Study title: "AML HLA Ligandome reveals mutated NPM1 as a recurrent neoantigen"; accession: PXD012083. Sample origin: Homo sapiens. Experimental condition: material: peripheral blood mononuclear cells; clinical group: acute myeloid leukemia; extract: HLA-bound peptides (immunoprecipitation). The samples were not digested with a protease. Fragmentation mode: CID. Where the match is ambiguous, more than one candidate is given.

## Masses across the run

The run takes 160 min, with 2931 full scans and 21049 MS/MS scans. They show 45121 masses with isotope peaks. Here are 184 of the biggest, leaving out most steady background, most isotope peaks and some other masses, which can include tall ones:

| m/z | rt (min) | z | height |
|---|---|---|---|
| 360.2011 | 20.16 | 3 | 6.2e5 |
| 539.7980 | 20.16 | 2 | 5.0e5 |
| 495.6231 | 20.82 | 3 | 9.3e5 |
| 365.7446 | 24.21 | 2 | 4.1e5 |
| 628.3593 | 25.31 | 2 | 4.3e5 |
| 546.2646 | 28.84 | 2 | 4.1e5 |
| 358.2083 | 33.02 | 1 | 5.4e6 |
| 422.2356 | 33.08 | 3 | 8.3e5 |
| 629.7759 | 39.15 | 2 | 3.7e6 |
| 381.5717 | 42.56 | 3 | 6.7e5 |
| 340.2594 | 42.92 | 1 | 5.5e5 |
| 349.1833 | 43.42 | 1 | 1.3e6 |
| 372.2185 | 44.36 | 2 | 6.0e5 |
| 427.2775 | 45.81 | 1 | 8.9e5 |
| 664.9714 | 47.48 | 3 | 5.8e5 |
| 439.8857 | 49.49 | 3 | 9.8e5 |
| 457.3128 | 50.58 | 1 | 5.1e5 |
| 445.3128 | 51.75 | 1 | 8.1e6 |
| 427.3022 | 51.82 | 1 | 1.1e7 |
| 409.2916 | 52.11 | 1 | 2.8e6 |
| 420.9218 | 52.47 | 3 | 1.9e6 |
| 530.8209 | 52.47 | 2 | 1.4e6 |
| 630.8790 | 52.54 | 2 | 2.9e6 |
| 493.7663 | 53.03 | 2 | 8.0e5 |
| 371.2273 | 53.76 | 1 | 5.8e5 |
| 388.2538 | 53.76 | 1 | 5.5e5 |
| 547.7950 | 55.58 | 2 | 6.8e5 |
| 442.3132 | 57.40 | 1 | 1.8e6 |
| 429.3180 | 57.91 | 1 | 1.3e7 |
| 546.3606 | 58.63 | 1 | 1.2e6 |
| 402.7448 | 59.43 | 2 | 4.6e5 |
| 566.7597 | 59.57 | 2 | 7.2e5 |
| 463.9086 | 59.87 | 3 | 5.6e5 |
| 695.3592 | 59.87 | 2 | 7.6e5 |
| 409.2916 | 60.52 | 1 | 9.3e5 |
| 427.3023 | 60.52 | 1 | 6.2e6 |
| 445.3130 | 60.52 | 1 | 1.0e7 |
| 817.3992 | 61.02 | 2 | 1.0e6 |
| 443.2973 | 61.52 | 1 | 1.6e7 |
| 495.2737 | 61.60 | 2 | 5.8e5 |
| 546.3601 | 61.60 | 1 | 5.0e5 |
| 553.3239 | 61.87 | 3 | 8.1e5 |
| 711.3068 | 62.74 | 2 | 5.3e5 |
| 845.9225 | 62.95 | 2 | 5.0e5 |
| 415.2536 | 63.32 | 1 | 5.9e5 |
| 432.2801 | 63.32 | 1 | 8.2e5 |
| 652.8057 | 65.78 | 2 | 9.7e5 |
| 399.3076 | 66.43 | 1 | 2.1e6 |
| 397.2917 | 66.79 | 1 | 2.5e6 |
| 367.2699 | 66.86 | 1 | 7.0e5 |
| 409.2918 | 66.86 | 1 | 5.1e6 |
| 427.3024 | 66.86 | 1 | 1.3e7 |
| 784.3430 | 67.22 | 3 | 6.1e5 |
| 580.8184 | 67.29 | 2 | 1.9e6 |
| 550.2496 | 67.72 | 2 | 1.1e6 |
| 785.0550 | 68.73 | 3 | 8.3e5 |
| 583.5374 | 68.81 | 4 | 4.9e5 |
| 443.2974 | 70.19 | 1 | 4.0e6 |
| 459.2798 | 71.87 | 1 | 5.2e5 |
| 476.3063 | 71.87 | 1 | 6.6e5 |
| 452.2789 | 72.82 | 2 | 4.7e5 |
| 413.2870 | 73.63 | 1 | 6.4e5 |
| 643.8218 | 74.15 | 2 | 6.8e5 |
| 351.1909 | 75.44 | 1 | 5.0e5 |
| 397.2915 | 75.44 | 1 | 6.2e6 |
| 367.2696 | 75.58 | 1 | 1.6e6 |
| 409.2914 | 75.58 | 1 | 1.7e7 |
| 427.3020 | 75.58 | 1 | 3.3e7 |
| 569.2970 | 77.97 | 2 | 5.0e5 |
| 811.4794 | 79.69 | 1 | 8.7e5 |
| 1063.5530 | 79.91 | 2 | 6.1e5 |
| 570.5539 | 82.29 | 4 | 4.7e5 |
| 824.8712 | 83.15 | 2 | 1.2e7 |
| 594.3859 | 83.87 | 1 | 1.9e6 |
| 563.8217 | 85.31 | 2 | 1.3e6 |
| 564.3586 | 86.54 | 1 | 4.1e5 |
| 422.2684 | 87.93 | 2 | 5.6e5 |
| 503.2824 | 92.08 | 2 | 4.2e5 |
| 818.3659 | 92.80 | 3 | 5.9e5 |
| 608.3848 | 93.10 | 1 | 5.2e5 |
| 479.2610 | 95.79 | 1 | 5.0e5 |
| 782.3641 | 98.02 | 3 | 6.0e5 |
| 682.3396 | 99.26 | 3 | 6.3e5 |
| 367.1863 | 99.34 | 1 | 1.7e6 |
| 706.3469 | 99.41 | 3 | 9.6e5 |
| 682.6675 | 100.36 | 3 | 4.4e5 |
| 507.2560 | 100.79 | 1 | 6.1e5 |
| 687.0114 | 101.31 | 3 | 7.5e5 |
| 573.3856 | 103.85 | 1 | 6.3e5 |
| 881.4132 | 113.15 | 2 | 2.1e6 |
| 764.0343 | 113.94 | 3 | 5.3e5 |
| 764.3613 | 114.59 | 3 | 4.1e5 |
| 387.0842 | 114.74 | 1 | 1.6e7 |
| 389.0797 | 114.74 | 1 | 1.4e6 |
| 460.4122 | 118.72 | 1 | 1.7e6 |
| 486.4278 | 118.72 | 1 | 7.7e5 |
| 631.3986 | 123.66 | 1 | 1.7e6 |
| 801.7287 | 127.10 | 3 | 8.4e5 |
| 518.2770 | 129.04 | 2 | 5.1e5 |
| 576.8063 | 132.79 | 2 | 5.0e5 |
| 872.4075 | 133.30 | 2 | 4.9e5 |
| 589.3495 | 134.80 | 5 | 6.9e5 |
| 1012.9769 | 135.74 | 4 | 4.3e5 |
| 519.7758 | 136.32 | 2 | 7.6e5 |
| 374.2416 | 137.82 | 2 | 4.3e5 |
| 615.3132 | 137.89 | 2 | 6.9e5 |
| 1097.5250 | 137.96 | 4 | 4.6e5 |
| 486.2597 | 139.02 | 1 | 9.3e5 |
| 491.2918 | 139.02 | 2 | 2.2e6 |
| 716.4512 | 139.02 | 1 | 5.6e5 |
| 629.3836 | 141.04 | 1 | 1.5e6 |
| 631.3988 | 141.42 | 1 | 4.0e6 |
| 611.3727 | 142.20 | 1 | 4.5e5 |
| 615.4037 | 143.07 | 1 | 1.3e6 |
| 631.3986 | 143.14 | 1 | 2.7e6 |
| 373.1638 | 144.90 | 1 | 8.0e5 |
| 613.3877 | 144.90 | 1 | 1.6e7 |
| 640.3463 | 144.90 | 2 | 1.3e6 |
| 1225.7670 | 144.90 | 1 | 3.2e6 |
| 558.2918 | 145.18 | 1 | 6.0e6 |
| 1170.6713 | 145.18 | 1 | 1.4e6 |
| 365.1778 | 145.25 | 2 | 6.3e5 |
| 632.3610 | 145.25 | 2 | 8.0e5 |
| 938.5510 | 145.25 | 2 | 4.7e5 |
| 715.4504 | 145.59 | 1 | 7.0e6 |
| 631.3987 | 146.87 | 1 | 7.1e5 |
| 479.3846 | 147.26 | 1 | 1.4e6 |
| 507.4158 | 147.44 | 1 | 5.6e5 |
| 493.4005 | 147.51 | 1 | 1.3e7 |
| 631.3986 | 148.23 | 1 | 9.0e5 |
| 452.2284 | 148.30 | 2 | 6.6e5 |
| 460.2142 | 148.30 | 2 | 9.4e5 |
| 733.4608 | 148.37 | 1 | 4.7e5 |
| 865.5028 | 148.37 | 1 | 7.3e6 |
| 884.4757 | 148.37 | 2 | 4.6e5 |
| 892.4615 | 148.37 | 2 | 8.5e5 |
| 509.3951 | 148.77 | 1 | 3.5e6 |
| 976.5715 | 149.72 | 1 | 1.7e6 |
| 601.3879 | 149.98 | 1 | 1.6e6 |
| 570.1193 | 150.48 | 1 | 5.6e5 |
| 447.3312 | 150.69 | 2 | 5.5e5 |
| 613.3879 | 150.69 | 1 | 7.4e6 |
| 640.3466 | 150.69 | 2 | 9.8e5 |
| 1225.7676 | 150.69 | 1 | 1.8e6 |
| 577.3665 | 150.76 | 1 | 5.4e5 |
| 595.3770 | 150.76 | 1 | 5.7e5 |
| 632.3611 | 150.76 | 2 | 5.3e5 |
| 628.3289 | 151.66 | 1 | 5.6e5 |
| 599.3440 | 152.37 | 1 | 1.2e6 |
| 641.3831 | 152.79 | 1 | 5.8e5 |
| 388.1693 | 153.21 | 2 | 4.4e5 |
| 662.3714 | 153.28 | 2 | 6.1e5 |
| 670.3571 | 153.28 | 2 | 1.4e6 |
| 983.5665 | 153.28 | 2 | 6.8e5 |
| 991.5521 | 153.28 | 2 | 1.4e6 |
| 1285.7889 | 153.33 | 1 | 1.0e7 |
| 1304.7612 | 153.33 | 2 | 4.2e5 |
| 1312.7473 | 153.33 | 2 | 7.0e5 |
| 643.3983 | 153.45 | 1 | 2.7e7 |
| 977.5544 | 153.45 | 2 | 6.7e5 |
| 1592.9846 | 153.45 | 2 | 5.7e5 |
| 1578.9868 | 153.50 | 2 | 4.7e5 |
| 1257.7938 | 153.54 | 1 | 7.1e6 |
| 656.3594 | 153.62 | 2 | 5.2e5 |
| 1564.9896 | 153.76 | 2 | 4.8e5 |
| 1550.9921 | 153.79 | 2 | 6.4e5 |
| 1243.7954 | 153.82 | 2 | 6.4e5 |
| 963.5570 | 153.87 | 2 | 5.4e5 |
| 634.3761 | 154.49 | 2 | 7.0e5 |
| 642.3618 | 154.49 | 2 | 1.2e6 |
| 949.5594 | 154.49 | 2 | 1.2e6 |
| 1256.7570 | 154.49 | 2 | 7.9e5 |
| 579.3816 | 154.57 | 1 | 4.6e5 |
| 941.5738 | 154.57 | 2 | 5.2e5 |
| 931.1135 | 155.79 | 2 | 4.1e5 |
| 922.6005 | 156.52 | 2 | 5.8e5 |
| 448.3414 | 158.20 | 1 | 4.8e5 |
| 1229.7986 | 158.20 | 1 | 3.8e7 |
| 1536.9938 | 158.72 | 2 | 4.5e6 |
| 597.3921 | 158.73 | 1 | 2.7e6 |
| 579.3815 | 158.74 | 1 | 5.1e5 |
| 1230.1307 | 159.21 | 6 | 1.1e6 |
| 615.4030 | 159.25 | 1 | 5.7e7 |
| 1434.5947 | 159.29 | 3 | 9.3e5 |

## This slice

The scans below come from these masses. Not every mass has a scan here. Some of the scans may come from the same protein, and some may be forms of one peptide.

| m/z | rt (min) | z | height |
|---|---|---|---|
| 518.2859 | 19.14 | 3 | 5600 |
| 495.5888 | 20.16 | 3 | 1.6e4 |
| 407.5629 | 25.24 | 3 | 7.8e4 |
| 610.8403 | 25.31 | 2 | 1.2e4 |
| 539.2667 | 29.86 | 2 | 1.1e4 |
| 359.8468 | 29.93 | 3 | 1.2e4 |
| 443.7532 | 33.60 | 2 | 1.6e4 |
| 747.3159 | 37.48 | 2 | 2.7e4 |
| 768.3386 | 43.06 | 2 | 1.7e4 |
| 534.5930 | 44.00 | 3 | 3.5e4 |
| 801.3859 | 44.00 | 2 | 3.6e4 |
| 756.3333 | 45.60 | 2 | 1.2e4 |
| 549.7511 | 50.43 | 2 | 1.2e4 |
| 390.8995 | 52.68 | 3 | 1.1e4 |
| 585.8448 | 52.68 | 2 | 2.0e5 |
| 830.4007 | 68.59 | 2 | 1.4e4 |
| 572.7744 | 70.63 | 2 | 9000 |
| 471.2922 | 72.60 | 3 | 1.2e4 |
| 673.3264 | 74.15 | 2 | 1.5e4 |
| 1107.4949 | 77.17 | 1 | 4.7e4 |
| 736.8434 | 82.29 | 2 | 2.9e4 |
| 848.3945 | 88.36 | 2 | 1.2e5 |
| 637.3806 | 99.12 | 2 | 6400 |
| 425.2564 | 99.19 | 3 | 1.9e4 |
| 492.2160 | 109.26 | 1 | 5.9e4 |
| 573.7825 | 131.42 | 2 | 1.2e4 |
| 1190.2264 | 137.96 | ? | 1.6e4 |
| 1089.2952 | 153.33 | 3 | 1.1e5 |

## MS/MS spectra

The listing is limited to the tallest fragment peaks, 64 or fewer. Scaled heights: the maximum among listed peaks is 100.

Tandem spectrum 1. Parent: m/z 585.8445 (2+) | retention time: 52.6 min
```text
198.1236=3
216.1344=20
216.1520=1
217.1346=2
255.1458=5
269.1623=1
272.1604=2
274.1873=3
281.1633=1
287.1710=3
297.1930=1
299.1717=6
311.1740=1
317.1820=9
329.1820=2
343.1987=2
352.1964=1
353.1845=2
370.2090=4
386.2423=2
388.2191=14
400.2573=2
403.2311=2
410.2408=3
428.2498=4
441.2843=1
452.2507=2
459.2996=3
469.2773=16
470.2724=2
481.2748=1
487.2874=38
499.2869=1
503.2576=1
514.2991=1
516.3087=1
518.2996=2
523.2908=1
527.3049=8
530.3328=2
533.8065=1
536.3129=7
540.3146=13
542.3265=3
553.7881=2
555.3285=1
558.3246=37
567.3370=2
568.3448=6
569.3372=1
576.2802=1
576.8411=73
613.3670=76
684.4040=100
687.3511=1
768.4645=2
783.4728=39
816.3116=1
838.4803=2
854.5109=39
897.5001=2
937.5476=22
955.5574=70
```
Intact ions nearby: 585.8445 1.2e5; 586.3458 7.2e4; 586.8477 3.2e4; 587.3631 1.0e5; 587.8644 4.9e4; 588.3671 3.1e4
Fragment assignments: {"274.1873": "y2", "403.2311": "y3", "516.3087": "y4", "613.3670": "y5", "684.4040": "y6", "783.4728": "y7", "854.5109": "y8", "955.5574": "y9", "542.3265": "y10++", "216.1344": "b2", "317.1820": "b3", "388.2191": "b4", "487.2874": "b5", "558.3246": "b6", "768.4645": "b8", "897.5001": "b9", "527.3049": "b10++", "499.2869": "y4-NH3", "937.5476": "y9-H2O", "198.1236": "b2-H2O", "299.1717": "b3-H2O", "370.2090": "b4-H2O", "469.2773": "b5-H2O", "540.3146": "b6-H2O", "518.2996": "b10-H2O++", "530.3328": "a6", "576.8411": "prec-H2O++", "272.1604": "internal-TAV", "343.1987": "internal-TAVA", "400.2573": "internal-KTAV"}
Best hit: SKTAVAPIERV [99%]
From: ADP/ATP translocase 2 (SLC25A5, P05141) (or a close relative)

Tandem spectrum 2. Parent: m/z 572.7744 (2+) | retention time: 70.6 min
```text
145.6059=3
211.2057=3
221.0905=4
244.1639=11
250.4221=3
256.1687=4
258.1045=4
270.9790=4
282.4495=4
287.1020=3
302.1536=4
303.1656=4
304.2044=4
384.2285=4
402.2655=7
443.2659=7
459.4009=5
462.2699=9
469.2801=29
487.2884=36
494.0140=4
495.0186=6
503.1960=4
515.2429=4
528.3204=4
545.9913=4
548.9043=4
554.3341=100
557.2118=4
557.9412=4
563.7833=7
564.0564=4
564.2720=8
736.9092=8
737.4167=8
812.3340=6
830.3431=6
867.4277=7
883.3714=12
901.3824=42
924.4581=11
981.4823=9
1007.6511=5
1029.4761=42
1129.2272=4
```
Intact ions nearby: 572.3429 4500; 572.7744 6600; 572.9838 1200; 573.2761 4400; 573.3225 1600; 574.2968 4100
Fragment assignments: {"244.1639": "y2", "462.2699": "y4", "867.4277": "y8", "924.4581": "y9", "981.4823": "y10", "221.0905": "b2", "830.3431": "b8", "901.3824": "b9", "1029.4761": "b10", "515.2429": "b10++", "503.1960": "b6-NH3", "812.3340": "b8-H2O", "883.3714": "b9-H2O"}
Best hit: YGGGGQYFAKP [99%]
From: Heterogeneous nuclear ribonucleoprotein A1 (HNRNPA1, P09651) (or a close relative)

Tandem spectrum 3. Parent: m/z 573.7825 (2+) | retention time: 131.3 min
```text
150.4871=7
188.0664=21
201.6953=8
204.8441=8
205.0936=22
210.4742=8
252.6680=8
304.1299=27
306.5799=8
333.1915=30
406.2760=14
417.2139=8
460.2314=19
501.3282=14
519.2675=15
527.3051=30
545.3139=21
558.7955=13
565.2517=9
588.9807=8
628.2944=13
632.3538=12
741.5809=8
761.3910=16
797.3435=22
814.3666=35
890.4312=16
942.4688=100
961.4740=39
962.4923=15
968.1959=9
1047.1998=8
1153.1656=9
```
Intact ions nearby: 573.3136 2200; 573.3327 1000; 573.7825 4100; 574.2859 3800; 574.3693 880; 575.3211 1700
Fragment assignments: {"205.0936": "y1", "333.1915": "y2", "519.2675": "y3", "632.3538": "y4", "761.3910": "y5", "890.4312": "y6", "961.4740": "y7", "628.2944": "b6", "814.3666": "b7", "942.4688": "b8", "797.3435": "b7-NH3"}
Best hit: NAAEELWKW [99%]
From: Centrosome-associated protein 350 (CEP350, Q5VT06)

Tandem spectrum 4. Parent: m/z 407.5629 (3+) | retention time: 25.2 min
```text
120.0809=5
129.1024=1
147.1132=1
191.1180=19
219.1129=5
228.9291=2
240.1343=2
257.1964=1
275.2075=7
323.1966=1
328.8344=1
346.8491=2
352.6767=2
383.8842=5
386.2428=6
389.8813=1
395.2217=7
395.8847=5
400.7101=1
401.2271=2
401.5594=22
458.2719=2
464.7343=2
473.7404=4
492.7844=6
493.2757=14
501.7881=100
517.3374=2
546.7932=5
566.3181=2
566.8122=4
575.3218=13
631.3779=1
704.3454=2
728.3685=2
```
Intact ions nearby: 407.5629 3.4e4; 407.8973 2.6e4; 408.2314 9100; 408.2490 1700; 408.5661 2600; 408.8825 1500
Fragment assignments: {"147.1132": "y1", "275.2075": "y2", "517.3374": "y4", "631.3779": "y5", "458.2719": "y7++", "501.7881": "y8++", "575.3218": "y9++", "383.8842": "y9+++", "219.1129": "b2", "704.3454": "b6", "352.6767": "b6++", "473.7404": "b8++", "129.1024": "y1-H2O", "257.1964": "y2-H2O", "386.2428": "y3-H2O", "492.7844": "y8-H2O++", "493.2757": "y8-NH3++", "566.3181": "y9-H2O++", "566.8122": "y9-NH3++", "400.7101": "b7-NH3++", "464.7343": "b8-H2O++", "191.1180": "a2", "401.5594": "prec-H2O+++", "120.0809": "imm(F)"}
Best hit: AFSRQNIEKK [99%]
From: Caveolae-associated protein 2 (CAVIN2, O95810)

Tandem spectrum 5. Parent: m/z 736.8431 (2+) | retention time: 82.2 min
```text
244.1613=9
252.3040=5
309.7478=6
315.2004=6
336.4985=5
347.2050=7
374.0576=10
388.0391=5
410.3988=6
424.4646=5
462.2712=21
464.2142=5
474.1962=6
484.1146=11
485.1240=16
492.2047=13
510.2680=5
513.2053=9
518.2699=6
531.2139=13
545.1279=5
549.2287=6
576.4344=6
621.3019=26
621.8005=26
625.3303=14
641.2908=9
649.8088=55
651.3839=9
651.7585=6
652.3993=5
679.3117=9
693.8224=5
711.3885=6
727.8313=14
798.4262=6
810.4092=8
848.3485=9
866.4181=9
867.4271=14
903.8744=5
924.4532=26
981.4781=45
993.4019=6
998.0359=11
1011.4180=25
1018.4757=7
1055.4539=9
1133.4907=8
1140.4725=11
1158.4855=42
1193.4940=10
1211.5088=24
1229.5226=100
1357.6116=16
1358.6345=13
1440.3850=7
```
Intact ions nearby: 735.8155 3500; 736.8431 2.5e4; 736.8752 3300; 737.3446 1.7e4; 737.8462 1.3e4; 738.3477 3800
Compared with scan 2, the neutral mass is about 328.14 Da heavier. The peaks in common include scan 2's y2, y4, y8, y9 and y10. Moved by the same mass, divided by the ion's charge: that scan's b2 to 549.2287 (b6 here), b8 to 1158.4855 (b12 here), b9 to 1229.5226 (b13 here), b10 to 1357.6116 (b14 here), b10++ to 679.3117 (b14++ here).
Fragment assignments: {"244.1613": "y2", "315.2004": "y3", "462.2712": "y4", "625.3303": "y5", "810.4092": "y7", "867.4271": "y8", "924.4532": "y9", "981.4781": "y10", "621.3019": "y12++", "649.8088": "y13++", "492.2047": "b5", "549.2287": "b6", "848.3485": "b10", "1011.4180": "b11", "1158.4855": "b12", "1229.5226": "b13", "1357.6116": "b14", "679.3117": "b14++", "641.2908": "y13-NH3++", "474.1962": "b5-H2O", "531.2139": "b6-H2O", "993.4019": "b11-H2O", "1140.4725": "b12-H2O", "1211.5088": "b13-H2O", "464.2142": "a5", "727.8313": "prec-H2O++", "347.2050": "internal-FAK", "510.2680": "internal-YFAK", "621.8005": "y12++ iso1"}
Best hit: SSGPYGGGGQYFAKP [99%]
From: Heterogeneous nuclear ribonucleoprotein A1 (HNRNPA1, P09651) (or a close relative)

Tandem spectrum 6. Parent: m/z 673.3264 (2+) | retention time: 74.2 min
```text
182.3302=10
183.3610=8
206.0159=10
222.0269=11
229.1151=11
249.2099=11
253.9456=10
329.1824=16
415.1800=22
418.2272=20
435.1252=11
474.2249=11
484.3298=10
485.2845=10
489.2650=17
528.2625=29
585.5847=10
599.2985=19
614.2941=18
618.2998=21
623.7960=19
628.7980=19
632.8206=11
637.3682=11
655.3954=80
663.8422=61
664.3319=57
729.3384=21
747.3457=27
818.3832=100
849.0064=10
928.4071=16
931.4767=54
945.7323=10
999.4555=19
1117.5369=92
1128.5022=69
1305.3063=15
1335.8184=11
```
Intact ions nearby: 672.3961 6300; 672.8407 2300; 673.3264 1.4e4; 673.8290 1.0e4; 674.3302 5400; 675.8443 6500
Fragment assignments: {"418.2272": "y4", "489.2650": "y5", "618.2998": "y6", "747.3457": "y7", "818.3832": "y8", "931.4767": "y9", "1117.5369": "y11", "623.7960": "y12++", "229.1151": "b2", "415.1800": "b4", "528.2625": "b5", "599.2985": "b6", "928.4071": "b9", "999.4555": "b10", "1128.5022": "b11", "628.7980": "b12++", "329.1824": "y3-H2O", "729.3384": "y7-H2O"}
Best hit: VEGEIAEEAAEKA [99%]
From: Caveolae-associated protein 2 (CAVIN2, O95810)

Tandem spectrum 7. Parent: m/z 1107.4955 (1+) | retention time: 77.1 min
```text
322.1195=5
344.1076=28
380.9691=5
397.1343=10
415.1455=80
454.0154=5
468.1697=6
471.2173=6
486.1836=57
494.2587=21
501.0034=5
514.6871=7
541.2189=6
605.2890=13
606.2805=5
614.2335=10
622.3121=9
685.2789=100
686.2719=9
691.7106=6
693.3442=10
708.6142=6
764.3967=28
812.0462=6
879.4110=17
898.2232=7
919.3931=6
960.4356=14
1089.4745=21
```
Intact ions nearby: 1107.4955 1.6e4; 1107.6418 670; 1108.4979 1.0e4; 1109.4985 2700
Fragment assignments: {"494.2587": "y4", "622.3121": "y5", "693.3442": "y6", "764.3967": "y7", "879.4110": "y8", "344.1076": "b3", "415.1455": "b4", "486.1836": "b5", "614.2335": "b6", "685.2789": "b7", "605.2890": "y5-NH3", "468.1697": "b5-H2O", "1089.4745": "prec-H2O"}
Best hit: [Acetyl]-GEDAAQAEKF [99%]
From: Caveolae-associated protein 2 (CAVIN2, O95810)

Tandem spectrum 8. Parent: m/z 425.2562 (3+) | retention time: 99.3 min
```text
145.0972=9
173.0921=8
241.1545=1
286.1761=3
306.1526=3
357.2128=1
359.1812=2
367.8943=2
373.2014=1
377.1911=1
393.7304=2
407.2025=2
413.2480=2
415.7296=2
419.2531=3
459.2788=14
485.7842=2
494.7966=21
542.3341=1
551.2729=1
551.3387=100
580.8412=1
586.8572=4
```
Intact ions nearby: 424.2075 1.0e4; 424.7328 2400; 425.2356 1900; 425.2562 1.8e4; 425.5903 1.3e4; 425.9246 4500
Fragment assignments: {"459.2788": "y8++", "494.7966": "y9++", "551.3387": "y10++", "367.8943": "y10+++", "586.8572": "y11++", "173.0921": "b2", "286.1761": "b3", "357.2128": "b4", "542.3341": "y10-H2O++", "145.0972": "a2", "419.2531": "prec-H2O+++"}
Best hit: TALAPSTMKIKI [90%]
From: Actin, cytoplasmic 1 (ACTB, P60709) (or a close relative)

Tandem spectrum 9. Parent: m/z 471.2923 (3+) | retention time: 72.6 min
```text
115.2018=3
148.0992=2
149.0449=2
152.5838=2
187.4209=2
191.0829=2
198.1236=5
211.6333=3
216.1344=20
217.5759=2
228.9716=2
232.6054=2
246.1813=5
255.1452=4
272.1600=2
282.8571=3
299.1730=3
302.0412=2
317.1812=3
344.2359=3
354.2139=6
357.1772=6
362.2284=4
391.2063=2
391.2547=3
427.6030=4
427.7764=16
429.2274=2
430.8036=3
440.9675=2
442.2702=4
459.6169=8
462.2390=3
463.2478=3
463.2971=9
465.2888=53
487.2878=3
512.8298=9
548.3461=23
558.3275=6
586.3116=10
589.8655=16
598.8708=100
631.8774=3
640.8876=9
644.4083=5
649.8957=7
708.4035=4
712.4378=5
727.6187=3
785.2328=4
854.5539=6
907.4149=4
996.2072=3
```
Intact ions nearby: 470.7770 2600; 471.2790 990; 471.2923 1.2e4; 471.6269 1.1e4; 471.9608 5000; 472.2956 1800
Compared with scan 1, the neutral mass is about 241.18 Da heavier. The peaks in common include scan 1's b2, b3, b5 and b6. Shifted by that mass: scan 1's y3 to 644.4083 (y5 here), y5 to 854.5539 (y7 here).
Fragment assignments: {"644.4083": "y5", "854.5539": "y7", "427.7764": "y7++", "463.2971": "y8++", "512.8298": "y9++", "548.3461": "y10++", "598.8708": "y11++", "216.1344": "b2", "317.1812": "b3", "487.2878": "b5", "558.3275": "b6", "640.8876": "b12++", "589.8655": "y11-H2O++", "198.1236": "b2-H2O", "299.1730": "b3-H2O", "631.8774": "b12-H2O++", "465.2888": "prec-H2O+++", "272.1600": "internal-TAV"}
Best hit: SKTAVAPIERVKL [99%]
From: ADP/ATP translocase 2 (SLC25A5, P05141) (or a close relative)

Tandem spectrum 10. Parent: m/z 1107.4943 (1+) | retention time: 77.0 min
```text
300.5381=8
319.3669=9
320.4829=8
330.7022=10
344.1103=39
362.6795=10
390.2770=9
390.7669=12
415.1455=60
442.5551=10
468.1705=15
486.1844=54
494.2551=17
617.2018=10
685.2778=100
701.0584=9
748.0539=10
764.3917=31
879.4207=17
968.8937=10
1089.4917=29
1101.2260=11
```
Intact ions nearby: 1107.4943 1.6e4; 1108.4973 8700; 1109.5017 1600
The same precursor as scan 7 and at about the same time. Recurring here: scan 7's b3, b4, b5, b7, y4, y7 and y8.
Fragment assignments: {"494.2551": "y4", "764.3917": "y7", "879.4207": "y8", "344.1103": "b3", "415.1455": "b4", "486.1844": "b5", "685.2778": "b7", "468.1705": "b5-H2O", "1089.4917": "prec-H2O"}
Best hit: [Acetyl]-GEDAAQAEKF [99%]
From: Caveolae-associated protein 2 (CAVIN2, O95810)

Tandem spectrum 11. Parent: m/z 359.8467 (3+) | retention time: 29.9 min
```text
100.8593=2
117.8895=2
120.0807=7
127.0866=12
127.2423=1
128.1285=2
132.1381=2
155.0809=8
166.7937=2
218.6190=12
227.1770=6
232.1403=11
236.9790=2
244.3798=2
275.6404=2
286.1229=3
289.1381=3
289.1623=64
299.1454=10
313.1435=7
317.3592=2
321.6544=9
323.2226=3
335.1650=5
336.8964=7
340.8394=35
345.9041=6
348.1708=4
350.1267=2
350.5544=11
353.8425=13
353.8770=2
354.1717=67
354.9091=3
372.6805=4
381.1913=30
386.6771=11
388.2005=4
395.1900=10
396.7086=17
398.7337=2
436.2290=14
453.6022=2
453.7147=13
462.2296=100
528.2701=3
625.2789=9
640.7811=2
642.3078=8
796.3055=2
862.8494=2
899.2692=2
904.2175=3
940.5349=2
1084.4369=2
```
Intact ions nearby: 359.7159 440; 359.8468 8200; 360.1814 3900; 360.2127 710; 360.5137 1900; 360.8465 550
Fragment assignments: {"232.1403": "y2", "289.1623": "y3", "436.2290": "y4", "218.6190": "y4++", "275.6404": "y5++", "396.7086": "y8++", "462.2296": "y9++", "340.8394": "y10+++", "155.0809": "b2", "286.1229": "b3", "642.3078": "b7", "321.6544": "b7++", "395.1900": "b8++", "388.2005": "y8-NH3++", "453.7147": "y9-NH3++", "625.2789": "b7-NH3", "313.1435": "b7-NH3++", "386.6771": "b8-NH3++", "127.0866": "a2", "353.8425": "prec-H2O+++", "354.1717": "prec-NH3+++", "120.0807": "imm(F)"}
Best hit: GPMKGGNFGGR [99%]
From: Heterogeneous nuclear ribonucleoprotein A1 (HNRNPA1, P09651) (or a close relative)

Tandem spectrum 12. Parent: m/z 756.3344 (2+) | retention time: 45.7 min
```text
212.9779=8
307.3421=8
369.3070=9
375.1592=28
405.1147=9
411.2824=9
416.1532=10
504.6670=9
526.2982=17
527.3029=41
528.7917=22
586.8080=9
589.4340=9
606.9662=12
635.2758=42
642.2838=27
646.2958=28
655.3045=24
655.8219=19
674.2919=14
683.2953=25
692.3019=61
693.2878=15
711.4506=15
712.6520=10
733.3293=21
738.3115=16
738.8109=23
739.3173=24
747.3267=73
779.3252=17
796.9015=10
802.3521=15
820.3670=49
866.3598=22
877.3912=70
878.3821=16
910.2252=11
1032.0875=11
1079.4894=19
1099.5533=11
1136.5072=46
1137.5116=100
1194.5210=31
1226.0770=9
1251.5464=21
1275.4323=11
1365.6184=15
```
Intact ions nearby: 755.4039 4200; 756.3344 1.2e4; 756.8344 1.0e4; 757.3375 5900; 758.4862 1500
Fragment assignments: {"375.1592": "y5", "635.2758": "y7", "692.3019": "y8", "779.3252": "y9", "866.3598": "y10", "1079.4894": "y12", "1136.5072": "y13", "642.2838": "y14++", "646.2958": "b7", "733.3293": "b8", "820.3670": "b9", "877.3912": "b10", "1137.5116": "b12", "1194.5210": "b13", "1251.5464": "b14", "1365.6184": "b16", "683.2953": "b16++", "416.1532": "b5-NH3", "802.3521": "b9-H2O", "674.2919": "b16-H2O++", "747.3267": "prec-H2O++"}
Best hit: GGNFGGRSSGPYGGGGQ [99%]
From: Heterogeneous nuclear ribonucleoprotein A1 (HNRNPA1, P09651) (or a close relative)

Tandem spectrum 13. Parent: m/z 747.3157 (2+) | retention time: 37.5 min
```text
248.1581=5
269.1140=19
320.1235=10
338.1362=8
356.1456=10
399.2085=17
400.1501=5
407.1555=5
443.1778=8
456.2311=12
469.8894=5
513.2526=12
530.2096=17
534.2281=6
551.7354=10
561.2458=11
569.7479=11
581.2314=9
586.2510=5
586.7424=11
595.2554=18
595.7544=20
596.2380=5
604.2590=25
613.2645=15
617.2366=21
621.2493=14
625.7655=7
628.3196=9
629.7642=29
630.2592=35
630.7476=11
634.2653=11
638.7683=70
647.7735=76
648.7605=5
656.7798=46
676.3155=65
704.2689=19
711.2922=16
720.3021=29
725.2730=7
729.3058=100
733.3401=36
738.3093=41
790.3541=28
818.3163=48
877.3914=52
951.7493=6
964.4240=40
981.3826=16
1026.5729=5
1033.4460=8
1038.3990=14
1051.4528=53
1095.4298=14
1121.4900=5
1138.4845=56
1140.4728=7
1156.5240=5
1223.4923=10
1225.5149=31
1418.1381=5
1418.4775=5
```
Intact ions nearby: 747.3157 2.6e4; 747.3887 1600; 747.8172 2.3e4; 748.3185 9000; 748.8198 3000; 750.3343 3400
Fragment assignments: {"269.1140": "y2", "356.1456": "y3", "443.1778": "y4", "530.2096": "y5", "617.2366": "y6", "704.2689": "y7", "818.3163": "y9", "981.3826": "y10", "1038.3990": "y11", "1095.4298": "y12", "1223.4923": "y13", "399.2085": "b3", "456.2311": "b4", "513.2526": "b5", "676.3155": "b6", "733.3401": "b7", "790.3541": "b8", "877.3914": "b9", "964.4240": "b10", "1051.4528": "b11", "1138.4845": "b12", "569.7479": "b12++", "1225.5149": "b13", "613.2645": "b13++", "656.7798": "b14++", "338.1362": "y3-H2O", "1033.4460": "b11-H2O", "604.2590": "b13-H2O++", "647.7735": "b14-H2O++", "738.3093": "prec-H2O++"}
Best hit: RNQGGYGGSSSSSSY [99%]
From: Heterogeneous nuclear ribonucleoprotein A1 (HNRNPA1, P09651) (or a close relative)

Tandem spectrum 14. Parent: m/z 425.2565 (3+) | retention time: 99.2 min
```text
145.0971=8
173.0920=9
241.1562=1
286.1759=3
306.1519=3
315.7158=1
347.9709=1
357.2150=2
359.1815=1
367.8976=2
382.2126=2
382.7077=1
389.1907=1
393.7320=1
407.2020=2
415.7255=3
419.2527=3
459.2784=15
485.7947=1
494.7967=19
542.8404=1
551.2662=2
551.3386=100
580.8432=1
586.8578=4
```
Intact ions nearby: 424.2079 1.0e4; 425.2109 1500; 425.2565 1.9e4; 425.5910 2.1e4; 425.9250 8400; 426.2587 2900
The same precursor as scan 8 and at about the same time. Shared peaks include that scan's b2, b3, b4, y8++, y9++, y10++, y10+++ and y11++.
Fragment assignments: {"459.2784": "y8++", "494.7967": "y9++", "551.3386": "y10++", "367.8976": "y10+++", "586.8578": "y11++", "173.0920": "b2", "286.1759": "b3", "357.2150": "b4", "485.7947": "y9-H2O++", "145.0971": "a2", "419.2527": "prec-H2O+++"}
Best hit: TALAPSTMKIKI [90%]
From: Actin, cytoplasmic 1 (ACTB, P60709) (or a close relative)

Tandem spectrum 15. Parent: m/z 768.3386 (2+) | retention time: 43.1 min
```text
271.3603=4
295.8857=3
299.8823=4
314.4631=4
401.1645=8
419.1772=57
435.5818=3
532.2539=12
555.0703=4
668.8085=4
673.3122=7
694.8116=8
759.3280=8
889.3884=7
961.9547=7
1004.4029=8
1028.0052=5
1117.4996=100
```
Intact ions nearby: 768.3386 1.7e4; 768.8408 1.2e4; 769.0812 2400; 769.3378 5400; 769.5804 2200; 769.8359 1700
Fragment assignments: {"419.1772": "y4", "673.3122": "b6", "889.3884": "b8", "1117.4996": "b10", "694.8116": "b13++", "401.1645": "y4-H2O", "759.3280": "prec-H2O++"}
Best hit: AENETKSEDLPSSE [90%]
From: Caveolae-associated protein 2 (CAVIN2, O95810)

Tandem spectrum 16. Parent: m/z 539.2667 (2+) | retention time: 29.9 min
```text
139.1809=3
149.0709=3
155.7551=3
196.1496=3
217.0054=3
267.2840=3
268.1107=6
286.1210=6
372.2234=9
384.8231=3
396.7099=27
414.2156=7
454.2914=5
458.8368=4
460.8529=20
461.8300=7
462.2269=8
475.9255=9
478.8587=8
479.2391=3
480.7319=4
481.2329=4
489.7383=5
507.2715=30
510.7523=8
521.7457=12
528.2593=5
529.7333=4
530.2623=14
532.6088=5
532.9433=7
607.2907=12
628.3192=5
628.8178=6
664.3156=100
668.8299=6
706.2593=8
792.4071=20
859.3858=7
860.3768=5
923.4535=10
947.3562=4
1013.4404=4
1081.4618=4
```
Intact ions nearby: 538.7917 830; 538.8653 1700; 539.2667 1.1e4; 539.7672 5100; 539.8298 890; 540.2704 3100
Same neutral mass as scan 11, in a different charge state and at about the same time. Recurring here: scan 11's b3, y8++ and y9++.
Fragment assignments: {"607.2907": "y6", "664.3156": "y7", "792.4071": "y8", "396.7099": "y8++", "923.4535": "y9", "462.2269": "y9++", "510.7523": "y10++", "286.1210": "b3", "414.2156": "b4", "528.2593": "b6", "268.1107": "b3-H2O", "530.2623": "prec-H2O++"}
Best hit: GPMKGGNFGGR [99%]
From: Heterogeneous nuclear ribonucleoprotein A1 (HNRNPA1, P09651) (or a close relative)

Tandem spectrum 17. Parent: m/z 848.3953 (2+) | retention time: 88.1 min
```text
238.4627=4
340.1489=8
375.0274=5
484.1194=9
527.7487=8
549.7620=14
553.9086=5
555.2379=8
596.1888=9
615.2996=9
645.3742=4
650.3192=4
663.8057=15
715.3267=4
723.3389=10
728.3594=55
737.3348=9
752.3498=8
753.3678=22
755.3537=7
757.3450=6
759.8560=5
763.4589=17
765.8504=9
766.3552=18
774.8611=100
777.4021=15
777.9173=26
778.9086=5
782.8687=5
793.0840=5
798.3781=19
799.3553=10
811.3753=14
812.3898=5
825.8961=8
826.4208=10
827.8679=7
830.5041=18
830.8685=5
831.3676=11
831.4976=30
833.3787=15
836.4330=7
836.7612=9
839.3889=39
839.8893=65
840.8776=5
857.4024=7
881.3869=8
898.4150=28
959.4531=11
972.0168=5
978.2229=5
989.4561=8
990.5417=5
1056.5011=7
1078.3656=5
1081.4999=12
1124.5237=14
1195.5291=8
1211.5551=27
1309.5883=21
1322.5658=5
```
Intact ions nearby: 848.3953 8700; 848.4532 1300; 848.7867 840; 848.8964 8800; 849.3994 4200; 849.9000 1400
Fragment assignments: nothing assigned
Best hit: not identified

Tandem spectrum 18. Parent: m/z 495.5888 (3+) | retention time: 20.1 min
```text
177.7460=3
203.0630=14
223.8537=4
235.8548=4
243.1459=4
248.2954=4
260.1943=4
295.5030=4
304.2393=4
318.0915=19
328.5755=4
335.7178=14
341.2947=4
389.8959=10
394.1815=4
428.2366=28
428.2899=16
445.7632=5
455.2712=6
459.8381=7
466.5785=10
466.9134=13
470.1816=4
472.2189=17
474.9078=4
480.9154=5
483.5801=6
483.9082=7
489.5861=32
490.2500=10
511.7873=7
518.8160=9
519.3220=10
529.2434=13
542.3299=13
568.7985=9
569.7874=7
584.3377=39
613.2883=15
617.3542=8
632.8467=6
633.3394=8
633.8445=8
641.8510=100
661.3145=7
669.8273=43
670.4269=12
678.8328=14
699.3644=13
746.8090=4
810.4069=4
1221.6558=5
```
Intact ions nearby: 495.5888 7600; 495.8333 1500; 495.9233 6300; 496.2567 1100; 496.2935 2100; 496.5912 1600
Fragment assignments: {"260.1943": "y2", "428.2899": "y4", "542.3299": "y5", "670.4269": "y6", "335.7178": "y6++", "518.8160": "y9++", "584.3377": "y10++", "389.8959": "y10+++", "641.8510": "y11++", "428.2366": "y11+++", "699.3644": "y12++", "466.5785": "y12+++", "203.0630": "b2", "318.0915": "b3", "472.2189": "b8++", "529.2434": "b9++", "613.2883": "b11++", "669.8273": "b12++", "445.7632": "y8-H2O++", "632.8467": "y11-H2O++", "633.3394": "y11-NH3++", "661.3145": "b12-NH3++", "489.5861": "prec-H2O+++", "243.1459": "internal-KN", "466.9134": "y12+++ iso1", "519.3220": "y9++ iso1", "633.8445": "y11-NH3++ iso1"}
Best hit: SDDMKTHKNPALK [99%]
From: Adenylyl cyclase-associated protein 1 (CAP1, Q01518)

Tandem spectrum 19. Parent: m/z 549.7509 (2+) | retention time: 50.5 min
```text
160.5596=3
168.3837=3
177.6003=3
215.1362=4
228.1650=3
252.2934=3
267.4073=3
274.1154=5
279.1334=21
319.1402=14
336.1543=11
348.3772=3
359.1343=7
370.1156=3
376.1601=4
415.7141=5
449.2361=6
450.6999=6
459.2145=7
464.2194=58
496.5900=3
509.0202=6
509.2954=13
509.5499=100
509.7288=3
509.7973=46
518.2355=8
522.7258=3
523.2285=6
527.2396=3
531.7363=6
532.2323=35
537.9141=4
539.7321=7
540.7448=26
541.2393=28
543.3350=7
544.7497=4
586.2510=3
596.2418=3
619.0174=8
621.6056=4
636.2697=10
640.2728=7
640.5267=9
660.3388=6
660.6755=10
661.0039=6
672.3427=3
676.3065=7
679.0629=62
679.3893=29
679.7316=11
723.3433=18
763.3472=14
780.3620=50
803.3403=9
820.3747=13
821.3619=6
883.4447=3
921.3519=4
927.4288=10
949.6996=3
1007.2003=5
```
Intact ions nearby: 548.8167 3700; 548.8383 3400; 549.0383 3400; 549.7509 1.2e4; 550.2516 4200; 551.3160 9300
Fragment assignments: {"279.1334": "y2", "336.1543": "y3", "723.3433": "y7", "780.3620": "y8", "927.4288": "y9", "464.2194": "y9++", "319.1402": "b3", "376.1601": "b4", "676.3065": "b7", "763.3472": "b8", "820.3747": "b9", "459.2145": "b10++", "359.1343": "b4-NH3", "803.3403": "b9-NH3", "450.6999": "b10-NH3++", "540.7448": "prec-H2O++", "541.2393": "prec-NH3++"}
Best hit: GNFGGRSSGPY [99%]
From: Heterogeneous nuclear ribonucleoprotein A1 (HNRNPA1, P09651) (or a close relative)

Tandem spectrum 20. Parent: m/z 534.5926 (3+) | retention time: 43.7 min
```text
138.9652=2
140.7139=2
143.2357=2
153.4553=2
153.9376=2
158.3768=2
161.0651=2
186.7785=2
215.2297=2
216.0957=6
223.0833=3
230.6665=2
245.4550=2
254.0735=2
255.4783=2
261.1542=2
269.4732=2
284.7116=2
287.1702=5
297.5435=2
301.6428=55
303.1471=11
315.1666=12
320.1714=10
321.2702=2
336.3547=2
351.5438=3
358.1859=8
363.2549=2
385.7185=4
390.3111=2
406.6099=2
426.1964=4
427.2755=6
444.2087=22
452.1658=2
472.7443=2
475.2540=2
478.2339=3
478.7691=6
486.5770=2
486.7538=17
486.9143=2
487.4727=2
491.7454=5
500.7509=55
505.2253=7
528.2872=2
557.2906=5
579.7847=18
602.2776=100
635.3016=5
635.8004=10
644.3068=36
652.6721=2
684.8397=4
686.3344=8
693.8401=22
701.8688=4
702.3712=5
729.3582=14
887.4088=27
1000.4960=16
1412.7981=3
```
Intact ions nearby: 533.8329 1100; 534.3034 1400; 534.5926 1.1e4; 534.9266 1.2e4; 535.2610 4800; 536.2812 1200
Fragment assignments: {"261.1542": "y2", "505.2253": "y4", "602.2776": "y5", "301.6428": "y5++", "358.1859": "y6++", "579.7847": "y10++", "644.3068": "y11++", "693.8401": "y12++", "729.3582": "y13++", "486.5770": "y13+++", "216.0957": "b3", "315.1666": "b4", "444.2087": "b5", "887.4088": "b9", "1000.4960": "b10", "500.7509": "b10++", "635.3016": "y11-H2O++", "684.8397": "y12-H2O++", "426.1964": "b5-H2O", "491.7454": "b10-H2O++", "287.1702": "a4", "486.9143": "y13+++ iso1"}
Best hit: SGAVEGKEELPDENK [99%]
From: Caveolae-associated protein 2 (CAVIN2, O95810)

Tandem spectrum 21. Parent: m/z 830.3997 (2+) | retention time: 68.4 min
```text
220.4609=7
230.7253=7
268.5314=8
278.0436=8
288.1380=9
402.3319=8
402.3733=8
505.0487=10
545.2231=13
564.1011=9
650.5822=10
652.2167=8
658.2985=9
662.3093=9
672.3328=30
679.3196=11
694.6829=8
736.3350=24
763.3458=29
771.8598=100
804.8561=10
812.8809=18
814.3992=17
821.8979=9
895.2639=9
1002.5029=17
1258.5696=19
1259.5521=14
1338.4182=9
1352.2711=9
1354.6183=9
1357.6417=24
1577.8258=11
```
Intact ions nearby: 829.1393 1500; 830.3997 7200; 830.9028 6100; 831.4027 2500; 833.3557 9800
Fragment assignments: {"1002.5029": "y9", "545.2231": "b5", "658.2985": "b6", "814.3992": "b7", "1258.5696": "b11", "1357.6417": "b12", "679.3196": "b12++", "736.3350": "b13++", "771.8598": "b14++", "763.3458": "b14-NH3++", "821.8979": "prec-NH3++"}
Best hit: NTEEAIRDNSQVNAV [99%]
From: Caveolae-associated protein 2 (CAVIN2, O95810)

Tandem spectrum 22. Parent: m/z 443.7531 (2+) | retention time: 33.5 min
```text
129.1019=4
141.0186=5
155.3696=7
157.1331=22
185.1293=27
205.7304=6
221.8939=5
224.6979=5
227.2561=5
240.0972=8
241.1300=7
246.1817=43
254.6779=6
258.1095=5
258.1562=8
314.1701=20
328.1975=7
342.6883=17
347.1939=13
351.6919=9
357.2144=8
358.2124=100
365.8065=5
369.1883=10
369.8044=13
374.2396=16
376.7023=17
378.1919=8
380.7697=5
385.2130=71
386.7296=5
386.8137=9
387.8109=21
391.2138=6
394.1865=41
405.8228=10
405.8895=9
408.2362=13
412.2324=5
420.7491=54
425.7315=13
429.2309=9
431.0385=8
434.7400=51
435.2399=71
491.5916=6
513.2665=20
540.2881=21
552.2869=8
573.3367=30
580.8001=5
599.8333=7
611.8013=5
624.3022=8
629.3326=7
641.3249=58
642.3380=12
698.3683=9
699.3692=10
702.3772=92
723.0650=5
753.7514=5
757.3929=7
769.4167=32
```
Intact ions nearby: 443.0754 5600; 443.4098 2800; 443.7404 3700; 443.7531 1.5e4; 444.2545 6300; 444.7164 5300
Fragment assignments: {"246.1817": "y2", "374.2396": "y3", "573.3367": "y5", "702.3772": "y6", "351.6919": "y6++", "408.2362": "y7++", "185.1293": "b2", "314.1701": "b3", "513.2665": "b5", "641.3249": "b6", "769.4167": "b7", "385.2130": "b7++", "357.2144": "y3-NH3", "342.6883": "y6-H2O++", "624.3022": "b6-NH3", "376.7023": "b7-NH3++", "157.1331": "a2", "435.2399": "prec-NH3++", "240.0972": "internal-EQ-H2O", "258.1095": "internal-EQ", "328.1975": "internal-AQK"}
Best hit: ALEQAQKV [90%]
From: Caveolae-associated protein 2 (CAVIN2, O95810)

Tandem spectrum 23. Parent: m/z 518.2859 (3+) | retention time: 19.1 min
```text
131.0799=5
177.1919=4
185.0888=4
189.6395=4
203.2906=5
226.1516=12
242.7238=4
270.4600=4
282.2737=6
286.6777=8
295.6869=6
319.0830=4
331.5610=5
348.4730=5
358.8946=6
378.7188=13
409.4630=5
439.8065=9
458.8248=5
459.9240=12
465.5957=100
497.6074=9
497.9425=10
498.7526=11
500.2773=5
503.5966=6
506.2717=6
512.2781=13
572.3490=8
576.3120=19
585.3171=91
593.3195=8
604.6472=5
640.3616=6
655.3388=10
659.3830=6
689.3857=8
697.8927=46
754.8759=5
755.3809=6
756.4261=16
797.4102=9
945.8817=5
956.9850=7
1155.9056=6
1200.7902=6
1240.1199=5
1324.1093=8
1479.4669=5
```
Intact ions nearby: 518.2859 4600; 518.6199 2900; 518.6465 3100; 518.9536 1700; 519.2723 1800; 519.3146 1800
Fragment assignments: {"572.3490": "y5", "286.6777": "y5++", "659.3830": "y6", "756.4261": "y7", "378.7188": "y7++", "585.3171": "y11++", "697.8927": "y13++", "465.5957": "y13+++", "797.4102": "b8", "576.3120": "y11-H2O++", "640.3616": "y12-H2O++", "689.3857": "y13-NH3++", "131.0799": "a2", "512.2781": "prec-H2O+++", "226.1516": "internal-PK"}
Best hit: SAPKPQTSPSPKRAT [90%]
From: Adenylyl cyclase-associated protein 1 (CAP1, Q01518)

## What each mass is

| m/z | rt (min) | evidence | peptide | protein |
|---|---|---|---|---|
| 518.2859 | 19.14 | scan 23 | SAPKPQTSPSPKRAT | CAP1 |
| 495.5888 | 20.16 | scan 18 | SDDMKTHKNPALK | CAP1 |
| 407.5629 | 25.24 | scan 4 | AFSRQNIEKK | CAVIN2 |
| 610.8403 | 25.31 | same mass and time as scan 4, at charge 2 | AFSRQNIEKK | CAVIN2 |
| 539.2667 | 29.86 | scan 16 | GPMKGGNFGGR | HNRNPA1 (or a close relative) |
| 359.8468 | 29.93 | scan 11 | GPMKGGNFGGR | HNRNPA1 (or a close relative) |
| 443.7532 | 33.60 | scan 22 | ALEQAQKV | CAVIN2 |
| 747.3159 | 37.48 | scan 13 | RNQGGYGGSSSSSSY | HNRNPA1 (or a close relative) |
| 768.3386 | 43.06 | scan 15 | AENETKSEDLPSSE | CAVIN2 |
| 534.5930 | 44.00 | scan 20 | SGAVEGKEELPDENK | CAVIN2 |
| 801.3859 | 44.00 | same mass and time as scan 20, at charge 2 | SGAVEGKEELPDENK | CAVIN2 |
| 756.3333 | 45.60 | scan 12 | GGNFGGRSSGPYGGGGQ | HNRNPA1 (or a close relative) |
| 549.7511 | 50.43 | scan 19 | GNFGGRSSGPY | HNRNPA1 (or a close relative) |
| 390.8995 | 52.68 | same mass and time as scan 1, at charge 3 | SKTAVAPIERV | SLC25A5 (or a close relative) |
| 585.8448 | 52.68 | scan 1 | SKTAVAPIERV | SLC25A5 (or a close relative) |
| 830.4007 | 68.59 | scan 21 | NTEEAIRDNSQVNAV | CAVIN2 |
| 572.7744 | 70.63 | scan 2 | YGGGGQYFAKP | HNRNPA1 (or a close relative) |
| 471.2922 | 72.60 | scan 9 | SKTAVAPIERVKL | SLC25A5 (or a close relative) |
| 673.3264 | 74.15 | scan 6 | VEGEIAEEAAEKA | CAVIN2 |
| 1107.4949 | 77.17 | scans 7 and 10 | [Acetyl]-GEDAAQAEKF | CAVIN2 |
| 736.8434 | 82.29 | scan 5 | SSGPYGGGGQYFAKP | HNRNPA1 (or a close relative) |
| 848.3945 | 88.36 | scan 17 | not assigned | - |
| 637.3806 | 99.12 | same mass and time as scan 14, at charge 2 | TALAPSTMKIKI | ACTB (or a close relative) |
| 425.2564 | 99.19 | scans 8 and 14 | TALAPSTMKIKI | ACTB (or a close relative) |
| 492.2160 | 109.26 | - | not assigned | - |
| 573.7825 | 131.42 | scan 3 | NAAEELWKW | CEP350 |
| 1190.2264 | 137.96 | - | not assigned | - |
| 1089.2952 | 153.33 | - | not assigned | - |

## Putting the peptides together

- Scans 1 and 9: 2 peptides of ADP/ATP translocase 2 (SLC25A5, P05141). These scans cover residues 22-34 of its 298 residues. Each could also come from a close relative.
- Scans 2, 5, 11, 12, 13, 16 and 19: 6 peptides of Heterogeneous nuclear ribonucleoprotein A1 (HNRNPA1, P09651). These scans cover residues 326-366 of its 372 residues. Each could also come from a close relative.
- Scans 4, 6, 7, 10, 15, 20, 21 and 22: 7 peptides of Caveolae-associated protein 2 (CAVIN2, O95810). These scans cover residues 2-11, 42-56, 177-191, 245-254, 309-322, 347-359 and 386-393 of its 425 residues.
- Scans 18 and 23: 2 peptides of Adenylyl cyclase-associated protein 1 (CAP1, Q01518). These scans cover residues 275-287 and 301-315 of its 475 residues.